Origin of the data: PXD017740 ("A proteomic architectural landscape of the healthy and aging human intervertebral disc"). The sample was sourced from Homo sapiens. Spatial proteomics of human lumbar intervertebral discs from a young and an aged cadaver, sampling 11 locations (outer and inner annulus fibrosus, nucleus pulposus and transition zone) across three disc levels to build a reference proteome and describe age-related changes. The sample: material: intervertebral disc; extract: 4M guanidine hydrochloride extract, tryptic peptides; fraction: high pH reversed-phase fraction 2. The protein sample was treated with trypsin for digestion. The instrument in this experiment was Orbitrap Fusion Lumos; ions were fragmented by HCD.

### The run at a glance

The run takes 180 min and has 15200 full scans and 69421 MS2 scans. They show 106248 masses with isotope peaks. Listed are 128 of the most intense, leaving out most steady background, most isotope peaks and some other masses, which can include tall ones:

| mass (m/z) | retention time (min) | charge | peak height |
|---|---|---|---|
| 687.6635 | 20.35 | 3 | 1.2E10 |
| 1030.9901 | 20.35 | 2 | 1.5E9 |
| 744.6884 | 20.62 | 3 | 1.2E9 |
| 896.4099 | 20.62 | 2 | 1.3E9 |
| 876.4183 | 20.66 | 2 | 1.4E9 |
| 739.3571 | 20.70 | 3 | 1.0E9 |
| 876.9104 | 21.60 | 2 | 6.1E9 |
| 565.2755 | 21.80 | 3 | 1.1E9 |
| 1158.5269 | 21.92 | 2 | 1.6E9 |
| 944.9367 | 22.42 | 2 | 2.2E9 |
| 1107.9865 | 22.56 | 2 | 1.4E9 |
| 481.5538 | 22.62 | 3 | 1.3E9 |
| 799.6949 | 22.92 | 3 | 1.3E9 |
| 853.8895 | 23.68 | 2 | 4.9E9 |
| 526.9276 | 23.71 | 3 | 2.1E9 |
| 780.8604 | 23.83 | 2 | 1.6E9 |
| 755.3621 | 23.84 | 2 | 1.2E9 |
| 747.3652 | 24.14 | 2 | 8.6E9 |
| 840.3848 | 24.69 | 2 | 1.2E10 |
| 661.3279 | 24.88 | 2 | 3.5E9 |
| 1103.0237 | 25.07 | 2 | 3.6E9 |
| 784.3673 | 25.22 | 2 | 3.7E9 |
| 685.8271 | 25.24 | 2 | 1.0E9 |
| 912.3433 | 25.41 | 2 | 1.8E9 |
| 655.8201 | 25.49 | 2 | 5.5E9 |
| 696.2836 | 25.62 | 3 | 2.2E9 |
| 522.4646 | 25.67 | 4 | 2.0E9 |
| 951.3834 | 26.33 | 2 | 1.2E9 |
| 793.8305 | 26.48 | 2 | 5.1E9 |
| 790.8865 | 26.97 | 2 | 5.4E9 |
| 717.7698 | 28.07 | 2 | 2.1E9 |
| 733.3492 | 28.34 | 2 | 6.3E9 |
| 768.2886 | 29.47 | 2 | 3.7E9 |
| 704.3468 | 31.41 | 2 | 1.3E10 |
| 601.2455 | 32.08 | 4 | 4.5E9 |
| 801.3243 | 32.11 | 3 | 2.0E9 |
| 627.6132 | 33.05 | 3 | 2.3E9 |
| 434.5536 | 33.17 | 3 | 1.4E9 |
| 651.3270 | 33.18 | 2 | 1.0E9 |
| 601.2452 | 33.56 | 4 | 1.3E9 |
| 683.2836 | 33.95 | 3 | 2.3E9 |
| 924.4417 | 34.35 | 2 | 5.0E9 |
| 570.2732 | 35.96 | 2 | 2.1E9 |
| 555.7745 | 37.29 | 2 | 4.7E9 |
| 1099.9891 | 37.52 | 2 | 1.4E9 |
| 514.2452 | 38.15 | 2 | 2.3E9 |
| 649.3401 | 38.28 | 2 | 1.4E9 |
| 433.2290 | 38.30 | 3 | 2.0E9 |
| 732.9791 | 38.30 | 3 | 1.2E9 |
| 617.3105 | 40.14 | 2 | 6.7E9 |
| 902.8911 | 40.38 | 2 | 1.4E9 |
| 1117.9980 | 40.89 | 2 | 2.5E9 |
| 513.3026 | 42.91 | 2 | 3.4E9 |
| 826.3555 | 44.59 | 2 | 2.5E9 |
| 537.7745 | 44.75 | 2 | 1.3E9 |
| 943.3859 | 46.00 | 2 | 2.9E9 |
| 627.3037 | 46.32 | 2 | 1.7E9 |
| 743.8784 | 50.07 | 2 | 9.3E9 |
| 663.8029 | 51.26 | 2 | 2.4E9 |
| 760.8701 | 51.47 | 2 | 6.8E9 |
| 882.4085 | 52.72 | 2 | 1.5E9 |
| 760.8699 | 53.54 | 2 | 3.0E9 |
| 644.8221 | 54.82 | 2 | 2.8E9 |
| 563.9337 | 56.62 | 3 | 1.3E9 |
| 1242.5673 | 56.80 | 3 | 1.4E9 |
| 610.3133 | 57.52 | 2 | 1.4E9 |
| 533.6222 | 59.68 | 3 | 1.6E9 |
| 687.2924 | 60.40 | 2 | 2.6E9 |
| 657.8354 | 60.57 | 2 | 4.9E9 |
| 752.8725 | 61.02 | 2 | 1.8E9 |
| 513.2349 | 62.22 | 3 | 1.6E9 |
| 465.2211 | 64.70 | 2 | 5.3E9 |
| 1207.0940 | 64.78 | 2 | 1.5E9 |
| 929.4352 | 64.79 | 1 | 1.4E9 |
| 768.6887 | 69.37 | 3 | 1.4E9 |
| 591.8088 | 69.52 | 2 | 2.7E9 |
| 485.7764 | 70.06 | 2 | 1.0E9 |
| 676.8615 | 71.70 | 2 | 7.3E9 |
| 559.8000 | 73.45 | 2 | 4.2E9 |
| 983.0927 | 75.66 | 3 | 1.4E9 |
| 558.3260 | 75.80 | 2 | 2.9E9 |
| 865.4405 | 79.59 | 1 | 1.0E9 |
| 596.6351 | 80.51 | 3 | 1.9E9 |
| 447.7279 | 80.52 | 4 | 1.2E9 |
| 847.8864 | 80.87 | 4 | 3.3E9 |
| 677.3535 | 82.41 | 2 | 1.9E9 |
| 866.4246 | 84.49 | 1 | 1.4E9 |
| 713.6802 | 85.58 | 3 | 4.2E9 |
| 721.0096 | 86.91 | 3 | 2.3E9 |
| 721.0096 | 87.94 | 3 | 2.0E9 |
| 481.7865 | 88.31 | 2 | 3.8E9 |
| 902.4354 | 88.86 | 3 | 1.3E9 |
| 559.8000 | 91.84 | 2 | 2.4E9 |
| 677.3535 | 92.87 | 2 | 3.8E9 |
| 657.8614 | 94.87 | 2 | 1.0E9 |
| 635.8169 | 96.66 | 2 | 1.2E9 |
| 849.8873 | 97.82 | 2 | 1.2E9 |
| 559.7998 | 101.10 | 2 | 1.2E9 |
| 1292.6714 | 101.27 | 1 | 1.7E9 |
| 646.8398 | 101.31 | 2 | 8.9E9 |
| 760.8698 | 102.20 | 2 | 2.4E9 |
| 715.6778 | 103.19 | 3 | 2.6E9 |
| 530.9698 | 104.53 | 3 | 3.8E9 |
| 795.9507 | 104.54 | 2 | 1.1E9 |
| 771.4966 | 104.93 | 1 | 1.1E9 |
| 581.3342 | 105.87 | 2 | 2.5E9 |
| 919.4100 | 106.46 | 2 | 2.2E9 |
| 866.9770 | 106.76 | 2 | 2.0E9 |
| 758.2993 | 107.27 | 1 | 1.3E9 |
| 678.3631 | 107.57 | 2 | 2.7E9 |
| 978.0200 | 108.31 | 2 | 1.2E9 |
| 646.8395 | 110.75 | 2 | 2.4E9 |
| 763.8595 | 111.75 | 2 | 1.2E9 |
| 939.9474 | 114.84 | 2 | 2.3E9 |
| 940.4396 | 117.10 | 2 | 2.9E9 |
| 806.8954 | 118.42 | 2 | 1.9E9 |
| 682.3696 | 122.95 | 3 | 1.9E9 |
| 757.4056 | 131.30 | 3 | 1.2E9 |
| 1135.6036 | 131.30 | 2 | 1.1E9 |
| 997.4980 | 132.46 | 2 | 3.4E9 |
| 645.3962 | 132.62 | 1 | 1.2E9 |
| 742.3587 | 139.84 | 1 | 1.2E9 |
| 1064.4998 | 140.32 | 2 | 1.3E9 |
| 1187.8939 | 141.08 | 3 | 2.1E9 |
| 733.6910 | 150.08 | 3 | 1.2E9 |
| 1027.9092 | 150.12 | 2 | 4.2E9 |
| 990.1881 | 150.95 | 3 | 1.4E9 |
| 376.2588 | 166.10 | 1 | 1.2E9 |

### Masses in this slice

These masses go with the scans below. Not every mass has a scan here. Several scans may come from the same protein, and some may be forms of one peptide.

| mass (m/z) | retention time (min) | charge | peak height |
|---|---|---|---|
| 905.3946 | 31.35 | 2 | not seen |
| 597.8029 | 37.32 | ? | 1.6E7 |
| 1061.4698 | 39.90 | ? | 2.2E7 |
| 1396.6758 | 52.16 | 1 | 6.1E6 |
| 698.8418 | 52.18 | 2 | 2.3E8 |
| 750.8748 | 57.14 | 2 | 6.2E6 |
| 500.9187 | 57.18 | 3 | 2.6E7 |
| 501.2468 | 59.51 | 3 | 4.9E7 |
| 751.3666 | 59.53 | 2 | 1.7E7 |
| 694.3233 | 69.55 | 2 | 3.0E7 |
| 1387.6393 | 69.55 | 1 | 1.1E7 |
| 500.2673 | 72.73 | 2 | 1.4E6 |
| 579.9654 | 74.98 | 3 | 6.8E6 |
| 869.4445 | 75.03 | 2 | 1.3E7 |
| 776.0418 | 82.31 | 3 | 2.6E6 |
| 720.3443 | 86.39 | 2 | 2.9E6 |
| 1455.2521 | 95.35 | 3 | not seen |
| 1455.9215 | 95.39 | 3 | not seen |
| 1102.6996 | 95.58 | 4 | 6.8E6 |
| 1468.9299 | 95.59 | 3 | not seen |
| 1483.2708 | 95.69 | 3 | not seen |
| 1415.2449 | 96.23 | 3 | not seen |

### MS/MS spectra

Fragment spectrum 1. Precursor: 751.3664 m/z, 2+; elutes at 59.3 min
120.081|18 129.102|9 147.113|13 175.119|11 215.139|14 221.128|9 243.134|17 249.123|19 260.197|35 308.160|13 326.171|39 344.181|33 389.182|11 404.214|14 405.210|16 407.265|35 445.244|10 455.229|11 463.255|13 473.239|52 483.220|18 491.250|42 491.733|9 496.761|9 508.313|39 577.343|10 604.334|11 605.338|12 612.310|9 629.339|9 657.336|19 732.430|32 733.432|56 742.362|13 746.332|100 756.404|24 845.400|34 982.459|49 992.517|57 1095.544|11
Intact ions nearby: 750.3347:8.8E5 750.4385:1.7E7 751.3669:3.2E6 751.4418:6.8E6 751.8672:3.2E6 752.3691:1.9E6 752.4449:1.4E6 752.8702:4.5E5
Best hit: GTFTLHVPQ[+0.9840]DTER
How sure: very likely
Source protein: Cartilage intermediate layer protein 1 (CILP, O75339)
Peak annotations: 746.332 = y(6), 982.459 = y(8), 326.171 = int. VPQ[+0.9840], 845.400 = y(7), 756.404 = b(7), 657.336 = b(6), 483.220 = y(8)-NH3++, 120.081 = F immonium, 405.210 = y(3), 463.255 = int. TFTL, 742.362 = p-H2O++, 389.182 = b(4)-H2O, 175.119 = y(1), 1095.544 = y(9), 629.339 = a(6), 491.733 = y(8)++

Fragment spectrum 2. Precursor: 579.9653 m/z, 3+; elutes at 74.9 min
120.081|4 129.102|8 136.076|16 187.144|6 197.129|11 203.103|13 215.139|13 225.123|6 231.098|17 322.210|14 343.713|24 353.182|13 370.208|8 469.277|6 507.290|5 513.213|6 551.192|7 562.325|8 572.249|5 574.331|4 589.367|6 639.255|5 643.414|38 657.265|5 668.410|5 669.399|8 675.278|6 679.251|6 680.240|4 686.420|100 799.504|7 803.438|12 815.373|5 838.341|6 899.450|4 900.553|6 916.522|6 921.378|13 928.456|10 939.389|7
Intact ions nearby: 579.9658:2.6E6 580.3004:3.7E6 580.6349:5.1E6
Best hit: EIQC[+57.0215]SGYTLPTK[+43.0058]VAK
How sure: toss-up
Source protein: Cartilage intermediate layer protein 1 (CILP, O75339), if the peptide is right
Peak annotations: 686.420 = y(6), 343.713 = y(6)++, 136.076 = Y immonium, 353.182 = b(3)-H2O, 215.139 = a(2), 921.378 = b(8)-H2O, 669.399 = y(6)-NH3, 370.208 = int. PTK[+43.0058], 129.102 = y(1)-H2O, 799.504 = y(7), 939.389 = b(8), 900.553 = y(8), 469.277 = int. PTK[+43.0058]V, 589.367 = y(5), 838.341 = b(7), 675.278 = b(6), 513.213 = b(4)-H2O, 225.123 = b(2)-H2O, 657.265 = b(6)-H2O, 668.410 = y(6)-H2O

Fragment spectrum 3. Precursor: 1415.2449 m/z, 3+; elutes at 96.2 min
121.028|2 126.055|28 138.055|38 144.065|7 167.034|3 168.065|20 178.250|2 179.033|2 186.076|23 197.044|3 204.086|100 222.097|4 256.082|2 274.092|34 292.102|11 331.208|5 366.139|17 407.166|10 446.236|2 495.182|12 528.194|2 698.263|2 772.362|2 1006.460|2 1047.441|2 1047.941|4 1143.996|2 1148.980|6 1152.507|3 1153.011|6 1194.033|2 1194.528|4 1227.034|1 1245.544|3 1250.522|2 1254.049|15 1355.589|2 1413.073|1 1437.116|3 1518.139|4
Best hit: LPHDC[+57.0215]FQNATNSFYYDVGR carrying about 1940 Da of N-glycan of unsettled composition
How sure: very likely
Source protein: Cartilage intermediate layer protein 1 (CILP, O75339)
Peak annotations: 204.086 = oxonium HexNAc, 138.055 = oxonium HexNAc fragment, 186.076 = oxonium HexNAc-H2O, 168.065 = oxonium HexNAc-2H2O, 366.139 = oxonium HexHexNAc, 1254.049 = Y1++, 144.065 = oxonium HexNAc fragment, 1153.011 = Y0++ 13C, 331.208 = y(3), 1047.941 = y(17)++ 13C, 1152.507 = Y0++, 1355.589 = Y2++, 1047.441 = y(17)++, 528.194 = oxonium Hex2HexNAc, 446.236 = y(4), 772.362 = y(6), 1006.460 = y(8)

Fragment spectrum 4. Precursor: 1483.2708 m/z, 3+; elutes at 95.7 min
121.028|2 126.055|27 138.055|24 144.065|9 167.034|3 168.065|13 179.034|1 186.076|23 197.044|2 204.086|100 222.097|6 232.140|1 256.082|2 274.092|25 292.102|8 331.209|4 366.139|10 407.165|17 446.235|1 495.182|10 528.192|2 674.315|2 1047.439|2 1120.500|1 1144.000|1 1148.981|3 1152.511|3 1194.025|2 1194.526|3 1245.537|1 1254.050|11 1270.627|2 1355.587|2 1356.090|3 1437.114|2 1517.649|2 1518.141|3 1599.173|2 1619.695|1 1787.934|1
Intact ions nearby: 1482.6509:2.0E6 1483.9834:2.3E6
Best hit: LPHDC[+57.0215]FQNATNSFYYDVGR with an N-glycan of about 2143 Da, composition not settled, taking the precursor as the M+1 isotope peak
How sure: very likely
Source protein: Cartilage intermediate layer protein 1 (CILP, O75339)
Peak annotations: 204.086 = oxonium HexNAc, 138.055 = oxonium HexNAc fragment, 186.076 = oxonium HexNAc-H2O, 168.065 = oxonium HexNAc-2H2O, 1254.050 = Y1++, 366.139 = oxonium HexHexNAc, 144.065 = oxonium HexNAc fragment, 331.209 = y(3), 1356.090 = Y2++ 13C, 1152.511 = Y0++, 528.192 = oxonium Hex2HexNAc, 1047.439 = y(17)++, 1355.587 = Y2++, 446.235 = y(4), 1120.500 = y(9), 232.140 = y(2)

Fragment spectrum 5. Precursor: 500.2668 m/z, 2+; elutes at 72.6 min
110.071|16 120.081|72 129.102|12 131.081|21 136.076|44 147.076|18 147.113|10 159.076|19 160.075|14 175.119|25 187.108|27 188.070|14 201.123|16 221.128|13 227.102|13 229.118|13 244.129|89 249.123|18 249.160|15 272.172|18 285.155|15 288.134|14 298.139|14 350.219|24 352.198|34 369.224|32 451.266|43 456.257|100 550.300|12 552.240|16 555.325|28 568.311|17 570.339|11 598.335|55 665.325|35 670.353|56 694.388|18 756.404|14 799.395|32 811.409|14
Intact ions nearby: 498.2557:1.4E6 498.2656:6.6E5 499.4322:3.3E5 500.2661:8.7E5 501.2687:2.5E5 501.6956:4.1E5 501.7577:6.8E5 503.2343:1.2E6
Best hit: GTFTLHVPQ
How sure: near certain
Source protein: Cartilage intermediate layer protein 1 (CILP, O75339)
Peak annotations: 244.129 = y(2), 120.081 = F immonium, 451.266 = int. TLHV, 352.198 = int. TLH, 350.219 = int. LHV, 131.081 = a(2), 159.076 = b(2), 694.388 = y(6), 147.076 = y(1), 110.071 = H immonium, 288.134 = b(3)-H2O, 756.404 = b(7), 227.102 = y(2)-NH3

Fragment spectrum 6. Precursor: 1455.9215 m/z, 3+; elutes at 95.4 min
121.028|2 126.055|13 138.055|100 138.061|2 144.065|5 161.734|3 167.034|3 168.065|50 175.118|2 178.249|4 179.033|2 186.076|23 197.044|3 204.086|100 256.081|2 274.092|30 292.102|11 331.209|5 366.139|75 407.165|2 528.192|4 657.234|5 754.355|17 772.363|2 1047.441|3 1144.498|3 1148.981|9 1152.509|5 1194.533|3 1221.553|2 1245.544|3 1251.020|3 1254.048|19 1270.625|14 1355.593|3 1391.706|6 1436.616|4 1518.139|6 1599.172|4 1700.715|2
Best hit: LPHDC[+57.0215]FQNATNSFYYDVGR carrying about 2061 Da of N-glycan of unsettled composition, taking the precursor as the M+1 isotope peak
How sure: very likely
Source protein: Cartilage intermediate layer protein 1 (CILP, O75339)
Peak annotations: 204.086 = oxonium HexNAc, 138.055 = oxonium HexNAc fragment, 366.139 = oxonium HexHexNAc, 168.065 = oxonium HexNAc-2H2O, 186.076 = oxonium HexNAc-H2O, 1254.048 = Y1++, 754.355 = y(6)-H2O, 331.209 = y(3), 144.065 = oxonium HexNAc fragment, 1152.509 = Y0++, 528.192 = oxonium Hex2HexNAc, 1436.616 = Y3++, 1355.593 = Y2++, 1047.441 = y(17)++, 1221.553 = y(10), 772.363 = y(6), 175.118 = y(1)

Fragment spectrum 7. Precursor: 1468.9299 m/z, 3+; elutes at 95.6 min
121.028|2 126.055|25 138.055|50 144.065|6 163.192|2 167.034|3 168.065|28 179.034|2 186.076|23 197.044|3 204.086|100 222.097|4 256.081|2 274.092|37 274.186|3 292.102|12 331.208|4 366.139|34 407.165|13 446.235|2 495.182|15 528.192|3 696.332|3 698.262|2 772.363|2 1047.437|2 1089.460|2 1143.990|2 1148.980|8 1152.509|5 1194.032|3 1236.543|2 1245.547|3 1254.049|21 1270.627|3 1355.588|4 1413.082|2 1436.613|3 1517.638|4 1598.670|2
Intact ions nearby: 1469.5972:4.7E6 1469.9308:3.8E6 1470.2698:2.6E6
Best hit: LPHDC[+57.0215]FQN[+2100.7615]ATNSFYYDVGR
How sure: very likely
Source protein: Cartilage intermediate layer protein 1 (CILP, O75339)
Peak annotations: 204.086 = oxonium HexNAc, 138.055 = oxonium HexNAc fragment, 274.092 = oxonium NeuAc-H2O, 366.139 = oxonium HexHexNAc, 168.065 = oxonium HexNAc-2H2O, 186.076 = oxonium HexNAc-H2O, 1254.049 = Y1++, 292.102 = oxonium NeuAc, 144.065 = oxonium HexNAc fragment, 1152.509 = Y0++, 331.208 = y(3), 1355.588 = Y2++, 1517.638 = y(13)-NH3, 528.192 = oxonium Hex2HexNAc, 1436.613 = Y3++, 1047.437 = y(17)++, 446.235 = y(4), 772.363 = y(6), 1598.670 = Y5++

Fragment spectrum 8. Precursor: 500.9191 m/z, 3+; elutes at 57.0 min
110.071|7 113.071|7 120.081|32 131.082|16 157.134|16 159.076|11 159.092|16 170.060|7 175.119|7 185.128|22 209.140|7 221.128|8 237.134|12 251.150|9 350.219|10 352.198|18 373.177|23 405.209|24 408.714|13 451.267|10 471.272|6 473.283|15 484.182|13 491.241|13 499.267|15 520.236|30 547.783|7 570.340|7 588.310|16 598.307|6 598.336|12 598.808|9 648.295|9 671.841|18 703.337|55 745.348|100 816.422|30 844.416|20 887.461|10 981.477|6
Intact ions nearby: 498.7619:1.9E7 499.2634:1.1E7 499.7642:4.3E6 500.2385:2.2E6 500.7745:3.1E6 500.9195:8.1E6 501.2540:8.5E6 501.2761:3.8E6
Relative to scan 1, this peptide measures about 0.98 Da lighter. Recurring here: scan 1's y(1) and y(3). Shifted by that mass, divided by the ion's charge: that scan's y(6) to 745.348, y(7) to 844.416, y(8) to 981.477, y(8)++ to 491.241.
Best hit: GTFTLHVPQDTER
How sure: near certain
Source protein: Cartilage intermediate layer protein 1 (CILP, O75339)
Peak annotations: 745.348 = y(6), 120.081 = F immonium, 520.236 = y(4), 405.209 = y(3), 373.177 = y(6)++, 844.416 = y(7), 671.841 = y(11)++, 352.198 = int. TLH, 131.082 = a(2), 499.267 = int. FTLH, 491.241 = y(8)++, 237.134 = int. HV, 159.076 = b(2), 451.267 = int. TLHV, 350.219 = int. LHV, 251.150 = int. LH, 648.295 = y(5), 598.808 = y(10)++ 13C, 175.119 = y(1), 110.071 = H immonium, 209.140 = int. HV-CO, 547.783 = y(9)++, 981.477 = y(8), 598.307 = y(10)++

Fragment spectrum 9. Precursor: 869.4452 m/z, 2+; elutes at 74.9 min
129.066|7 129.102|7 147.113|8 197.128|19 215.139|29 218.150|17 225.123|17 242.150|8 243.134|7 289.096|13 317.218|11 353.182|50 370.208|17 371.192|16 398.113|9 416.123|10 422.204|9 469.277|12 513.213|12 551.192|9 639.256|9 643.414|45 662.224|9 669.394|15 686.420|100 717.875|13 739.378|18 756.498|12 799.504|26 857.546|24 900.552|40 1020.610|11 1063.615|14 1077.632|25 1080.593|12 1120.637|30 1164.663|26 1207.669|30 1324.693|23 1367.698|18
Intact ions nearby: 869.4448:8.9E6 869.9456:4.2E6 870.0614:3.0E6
Best hit: EIQC[+57.0215]SGYTLPTK[+43.0058]VAK
How sure: very likely
Source protein: Cartilage intermediate layer protein 1 (CILP, O75339)
Peak annotations: 686.420 = y(6), 353.182 = b(3)-H2O, 900.552 = y(8), 1207.669 = y(11), 1120.637 = y(10), 215.139 = a(2), 799.504 = y(7), 1367.698 = y(12), 739.378 = y(13)-H2O++, 225.123 = b(2)-H2O, 370.208 = int. PTK[+43.0058], 218.150 = y(2), 371.192 = b(3), 669.394 = y(6)-NH3, 1063.615 = y(9), 289.096 = int. QC[+57.0215], 513.213 = b(4)-H2O, 469.277 = int. PTK[+43.0058]V, 317.218 = y(3), 147.113 = y(1), 242.150 = int. IQ, 243.134 = b(2), 129.102 = y(1)-H2O

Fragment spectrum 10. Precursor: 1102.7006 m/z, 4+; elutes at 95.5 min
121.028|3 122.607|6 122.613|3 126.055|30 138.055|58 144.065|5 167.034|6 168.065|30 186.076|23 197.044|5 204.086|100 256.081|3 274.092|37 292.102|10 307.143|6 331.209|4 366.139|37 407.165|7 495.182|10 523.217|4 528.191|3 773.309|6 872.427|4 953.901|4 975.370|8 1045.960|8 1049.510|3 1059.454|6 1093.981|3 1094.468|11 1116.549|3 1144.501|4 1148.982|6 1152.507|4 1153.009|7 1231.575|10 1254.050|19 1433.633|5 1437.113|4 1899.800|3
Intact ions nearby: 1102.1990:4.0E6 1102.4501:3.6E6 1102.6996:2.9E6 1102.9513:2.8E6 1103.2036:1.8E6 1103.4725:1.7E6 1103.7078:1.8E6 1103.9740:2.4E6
Best hit: no confident match

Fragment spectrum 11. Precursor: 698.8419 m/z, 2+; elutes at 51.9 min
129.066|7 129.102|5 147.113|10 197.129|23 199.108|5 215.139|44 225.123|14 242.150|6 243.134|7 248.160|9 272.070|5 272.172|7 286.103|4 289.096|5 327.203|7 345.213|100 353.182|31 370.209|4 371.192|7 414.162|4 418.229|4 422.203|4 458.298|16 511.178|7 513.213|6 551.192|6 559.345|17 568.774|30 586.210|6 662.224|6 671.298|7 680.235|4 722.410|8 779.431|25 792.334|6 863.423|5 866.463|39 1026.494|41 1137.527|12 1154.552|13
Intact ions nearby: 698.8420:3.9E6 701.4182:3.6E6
Compared with scan 9, this peptide measures about 341.21 Da lighter. Shared peaks include that scan's b(2), b(3) and y(1). Moved by the same mass: scan 9's y(6) to 345.213 (y(3) here), y(7) to 458.298 (y(4) here), y(8) to 559.345 (y(5) here), y(9) to 722.410 (y(6) here), y(10) to 779.431 (y(7) here).
Best hit: EIQC[+57.0215]SGYTLPTK
How sure: near certain
Source protein: Cartilage intermediate layer protein 1 (CILP, O75339)
Peak annotations: 345.213 = y(3), 215.139 = a(2), 1026.494 = y(9), 866.463 = y(8), 353.182 = b(3)-H2O, 568.774 = y(10)-H2O++, 779.431 = y(7), 559.345 = y(5), 458.298 = y(4), 225.123 = b(2)-H2O, 1154.552 = y(10), 1137.527 = y(10)-NH3, 147.113 = y(1), 248.160 = y(2), 722.410 = y(6), 243.134 = b(2), 327.203 = y(3)-H2O, 371.192 = b(3), 513.213 = b(4)-H2O, 242.150 = int. IQ, 129.102 = y(1)-H2O, 199.108 = int. PT, 289.096 = int. QC[+57.0215]

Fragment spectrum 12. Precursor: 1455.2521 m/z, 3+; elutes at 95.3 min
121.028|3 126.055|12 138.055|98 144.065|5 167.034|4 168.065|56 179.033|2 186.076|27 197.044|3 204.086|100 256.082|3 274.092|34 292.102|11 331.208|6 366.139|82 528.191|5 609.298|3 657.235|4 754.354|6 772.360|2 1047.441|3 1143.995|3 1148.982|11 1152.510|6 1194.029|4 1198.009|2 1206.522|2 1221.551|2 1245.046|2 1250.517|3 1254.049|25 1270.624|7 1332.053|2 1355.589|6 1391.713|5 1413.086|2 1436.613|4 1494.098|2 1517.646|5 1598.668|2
Best hit: LPHDC[+57.0215]FQN[+2059.7349]ATNSFYYDVGR
How sure: very likely
Source protein: Cartilage intermediate layer protein 1 (CILP, O75339)
Peak annotations: 204.086 = oxonium HexNAc, 138.055 = oxonium HexNAc fragment, 366.139 = oxonium HexHexNAc, 168.065 = oxonium HexNAc-2H2O, 274.092 = oxonium NeuAc-H2O, 186.076 = oxonium HexNAc-H2O, 1254.049 = Y1++, 292.102 = oxonium NeuAc, 1355.589 = Y2++, 754.354 = y(6)-H2O, 331.208 = y(3), 1152.510 = Y0++, 528.191 = oxonium Hex2HexNAc, 144.065 = oxonium HexNAc fragment, 657.235 = oxonium HexHexNAcNeuAc, 1436.613 = Y3++, 609.298 = y(5), 1047.441 = y(17)++, 1221.551 = y(10), 772.360 = y(6), 1598.668 = Y5++

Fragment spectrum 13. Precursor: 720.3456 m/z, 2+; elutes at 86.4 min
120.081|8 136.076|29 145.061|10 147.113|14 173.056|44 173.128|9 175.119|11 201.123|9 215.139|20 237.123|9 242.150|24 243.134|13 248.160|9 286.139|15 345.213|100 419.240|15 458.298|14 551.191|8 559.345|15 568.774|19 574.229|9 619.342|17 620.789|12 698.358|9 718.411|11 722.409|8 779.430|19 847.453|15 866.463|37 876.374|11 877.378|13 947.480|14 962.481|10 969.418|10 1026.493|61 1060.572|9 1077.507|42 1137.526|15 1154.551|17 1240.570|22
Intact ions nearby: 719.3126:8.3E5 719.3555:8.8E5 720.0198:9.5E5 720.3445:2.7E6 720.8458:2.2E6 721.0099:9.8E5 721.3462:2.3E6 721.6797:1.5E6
Compared with scan 11, the neutral mass is about 43.01 Da heavier. The peaks in common include scan 11's y(3), y(4), y(5), y(6), y(7), y(8), y(9) and y(10). Moved by the same mass: scan 11's b(2) to 286.139.
Best hit: [+43.0058]-EIQC[+57.0215]SGYTLPTK
How sure: very likely
Source protein: Cartilage intermediate layer protein 1 (CILP, O75339)
Peak annotations: 345.213 = y(3), 1026.493 = y(9), 173.056 = b(1), 866.463 = y(8), 136.076 = Y immonium, 242.150 = int. IQ, 215.139 = int. TL, 568.774 = y(10)-H2O++, 779.430 = y(7), 1154.551 = y(10), 1137.526 = y(10)-NH3, 286.139 = b(2), 559.345 = y(5), 458.298 = y(4), 147.113 = y(1), 145.061 = a(1), 574.229 = b(4), 248.160 = y(2), 722.409 = y(6)

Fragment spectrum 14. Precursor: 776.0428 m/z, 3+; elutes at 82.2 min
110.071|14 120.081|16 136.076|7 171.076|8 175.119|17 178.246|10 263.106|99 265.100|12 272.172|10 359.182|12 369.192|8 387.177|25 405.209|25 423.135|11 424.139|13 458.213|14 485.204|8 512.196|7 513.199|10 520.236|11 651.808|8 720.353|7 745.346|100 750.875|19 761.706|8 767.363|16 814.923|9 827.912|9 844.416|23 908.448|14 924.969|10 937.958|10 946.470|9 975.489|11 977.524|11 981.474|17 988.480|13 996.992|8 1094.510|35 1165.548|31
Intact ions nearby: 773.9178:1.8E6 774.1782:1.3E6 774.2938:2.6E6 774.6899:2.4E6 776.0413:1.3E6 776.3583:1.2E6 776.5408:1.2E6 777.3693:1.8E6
Best hit: [+43.0058]-VSM[+15.9949]TGYKGTFTLHVPQDTER
How sure: long shot
Source protein: Cartilage intermediate layer protein 1 (CILP, O75339), if the peptide is right
Peak annotations: 745.346 = y(6), 405.209 = y(3), 844.416 = y(7), 750.875 = y(13)++, 981.474 = y(8), 175.119 = y(1), 120.081 = F immonium, 110.071 = H immonium, 520.236 = y(4), 975.489 = y(17)++, 924.969 = y(16)++, 814.923 = y(14)++, 136.076 = Y immonium

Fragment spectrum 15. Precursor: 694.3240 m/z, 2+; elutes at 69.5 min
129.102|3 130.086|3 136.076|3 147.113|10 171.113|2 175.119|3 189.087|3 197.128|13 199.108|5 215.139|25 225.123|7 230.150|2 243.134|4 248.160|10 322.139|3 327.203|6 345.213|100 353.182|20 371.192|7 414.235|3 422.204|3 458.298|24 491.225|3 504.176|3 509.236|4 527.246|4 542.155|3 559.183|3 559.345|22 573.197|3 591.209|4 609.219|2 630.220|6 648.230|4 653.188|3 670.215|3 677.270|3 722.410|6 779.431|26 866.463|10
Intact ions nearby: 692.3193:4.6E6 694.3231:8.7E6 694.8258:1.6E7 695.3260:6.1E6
Relative to scan 11, this peptide measures about 9.04 Da lighter. Shared peaks include scan 11's y(1), y(2), y(3), y(4), y(5), y(6), y(7) and y(8).
Best hit: EIQC[+47.9847]SGYTLPTK
How sure: very likely
Source protein: Cartilage intermediate layer protein 1 (CILP, O75339)
Peak annotations: 345.213 = y(3), 779.431 = y(7), 215.139 = a(2), 458.298 = y(4), 559.345 = y(5), 353.182 = b(3)-H2O, 248.160 = y(2), 866.463 = y(8), 147.113 = y(1), 371.192 = b(3), 225.123 = b(2)-H2O, 722.410 = y(6), 327.203 = y(3)-H2O, 199.108 = int. PT, 648.230 = b(6)-H2O, 243.134 = b(2), 509.236 = y(9)++, 591.209 = b(5)-H2O, 129.102 = y(1)-H2O, 322.139 = int. GYT, 136.076 = Y immonium, 130.086 = y(1)-NH3, 504.176 = b(4)-H2O, 609.219 = b(5), 171.113 = int. PT-CO, 230.150 = y(2)-H2O

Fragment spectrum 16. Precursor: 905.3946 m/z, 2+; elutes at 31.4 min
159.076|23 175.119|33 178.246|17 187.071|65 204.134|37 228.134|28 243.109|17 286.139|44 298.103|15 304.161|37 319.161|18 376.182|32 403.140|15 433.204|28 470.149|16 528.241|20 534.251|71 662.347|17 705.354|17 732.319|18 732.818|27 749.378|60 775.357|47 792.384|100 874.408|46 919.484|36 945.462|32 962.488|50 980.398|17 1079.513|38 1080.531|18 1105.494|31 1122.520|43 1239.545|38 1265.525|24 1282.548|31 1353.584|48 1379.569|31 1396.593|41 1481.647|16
Best hit: DAVQNC[+57.0215]C[+57.0215]GISK[+43.0058]TEER
How sure: very likely
Source protein: Cartilage intermediate layer protein 1 (CILP, O75339)
Peak annotations: 792.384 = y(6), 534.251 = y(4), 187.071 = b(2), 962.488 = y(8), 775.357 = y(6)-NH3, 286.139 = b(3), 1122.520 = y(9), 1396.593 = y(11), 304.161 = y(2), 175.119 = y(1), 945.462 = y(8)-NH3, 1379.569 = y(11)-NH3, 1105.494 = y(9)-NH3, 1282.548 = y(10), 433.204 = y(3), 228.134 = int. VQ, 1265.525 = y(10)-NH3, 159.076 = a(2), 528.241 = b(5), 705.354 = y(5), 243.109 = int. QN, 403.140 = int. QNC[+57.0215]

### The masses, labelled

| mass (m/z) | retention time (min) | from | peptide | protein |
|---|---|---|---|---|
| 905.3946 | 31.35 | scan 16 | DAVQNC[+57.0215]C[+57.0215]GISK[+43.0058]TEER | CILP |
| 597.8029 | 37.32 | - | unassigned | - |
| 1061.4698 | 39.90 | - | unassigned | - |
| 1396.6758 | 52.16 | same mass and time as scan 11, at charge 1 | EIQC[+57.0215]SGYTLPTK | CILP |
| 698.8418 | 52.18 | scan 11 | EIQC[+57.0215]SGYTLPTK | CILP |
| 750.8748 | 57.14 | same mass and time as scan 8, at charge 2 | GTFTLHVPQDTER | CILP |
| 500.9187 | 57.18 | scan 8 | GTFTLHVPQDTER | CILP |
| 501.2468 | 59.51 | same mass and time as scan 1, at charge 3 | GTFTLHVPQ[+0.9840]DTER | CILP |
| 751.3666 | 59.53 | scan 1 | GTFTLHVPQ[+0.9840]DTER | CILP |
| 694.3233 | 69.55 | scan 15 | EIQC[+47.9847]SGYTLPTK | CILP |
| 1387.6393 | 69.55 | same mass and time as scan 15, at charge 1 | EIQC[+47.9847]SGYTLPTK | CILP |
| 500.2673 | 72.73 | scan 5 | GTFTLHVPQ | CILP |
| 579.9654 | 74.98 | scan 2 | EIQC[+57.0215]SGYTLPTK[+43.0058]VAK (only a guess) | CILP, if the peptide is right |
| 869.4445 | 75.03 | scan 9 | EIQC[+57.0215]SGYTLPTK[+43.0058]VAK | CILP |
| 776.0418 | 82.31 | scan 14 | [+43.0058]-VSM[+15.9949]TGYKGTFTLHVPQDTER (only a guess) | CILP, if the peptide is right |
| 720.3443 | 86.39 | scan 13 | [+43.0058]-EIQC[+57.0215]SGYTLPTK | CILP |
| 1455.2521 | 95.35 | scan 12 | LPHDC[+57.0215]FQN[+2059.7349]ATNSFYYDVGR | CILP |
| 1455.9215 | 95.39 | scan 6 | LPHDC[+57.0215]FQNATNSFYYDVGR, glycosylated (about 2061 Da of glycan, composition uncertain), taking the precursor as the M+1 isotope peak | CILP |
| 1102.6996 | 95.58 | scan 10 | unassigned | - |
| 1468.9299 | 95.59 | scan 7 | LPHDC[+57.0215]FQN[+2100.7615]ATNSFYYDVGR | CILP |
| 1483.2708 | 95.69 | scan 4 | LPHDC[+57.0215]FQNATNSFYYDVGR with an N-glycan of about 2143 Da, composition not settled, taking the precursor as the M+1 isotope peak | CILP |
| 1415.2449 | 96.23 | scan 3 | LPHDC[+57.0215]FQNATNSFYYDVGR plus an N-glycan near 1940 Da; its composition is open | CILP |

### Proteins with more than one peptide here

- Scans 1, 3, 4, 5, 6, 7, 8, 9, 11, 12, 13, 15 and 16: 6 peptides of Cartilage intermediate layer protein 1 (CILP, O75339). These scans cover residues 413-431, 449-478 and 524-536 of its 1184 residues. Scans 2 and 14 may belong here too.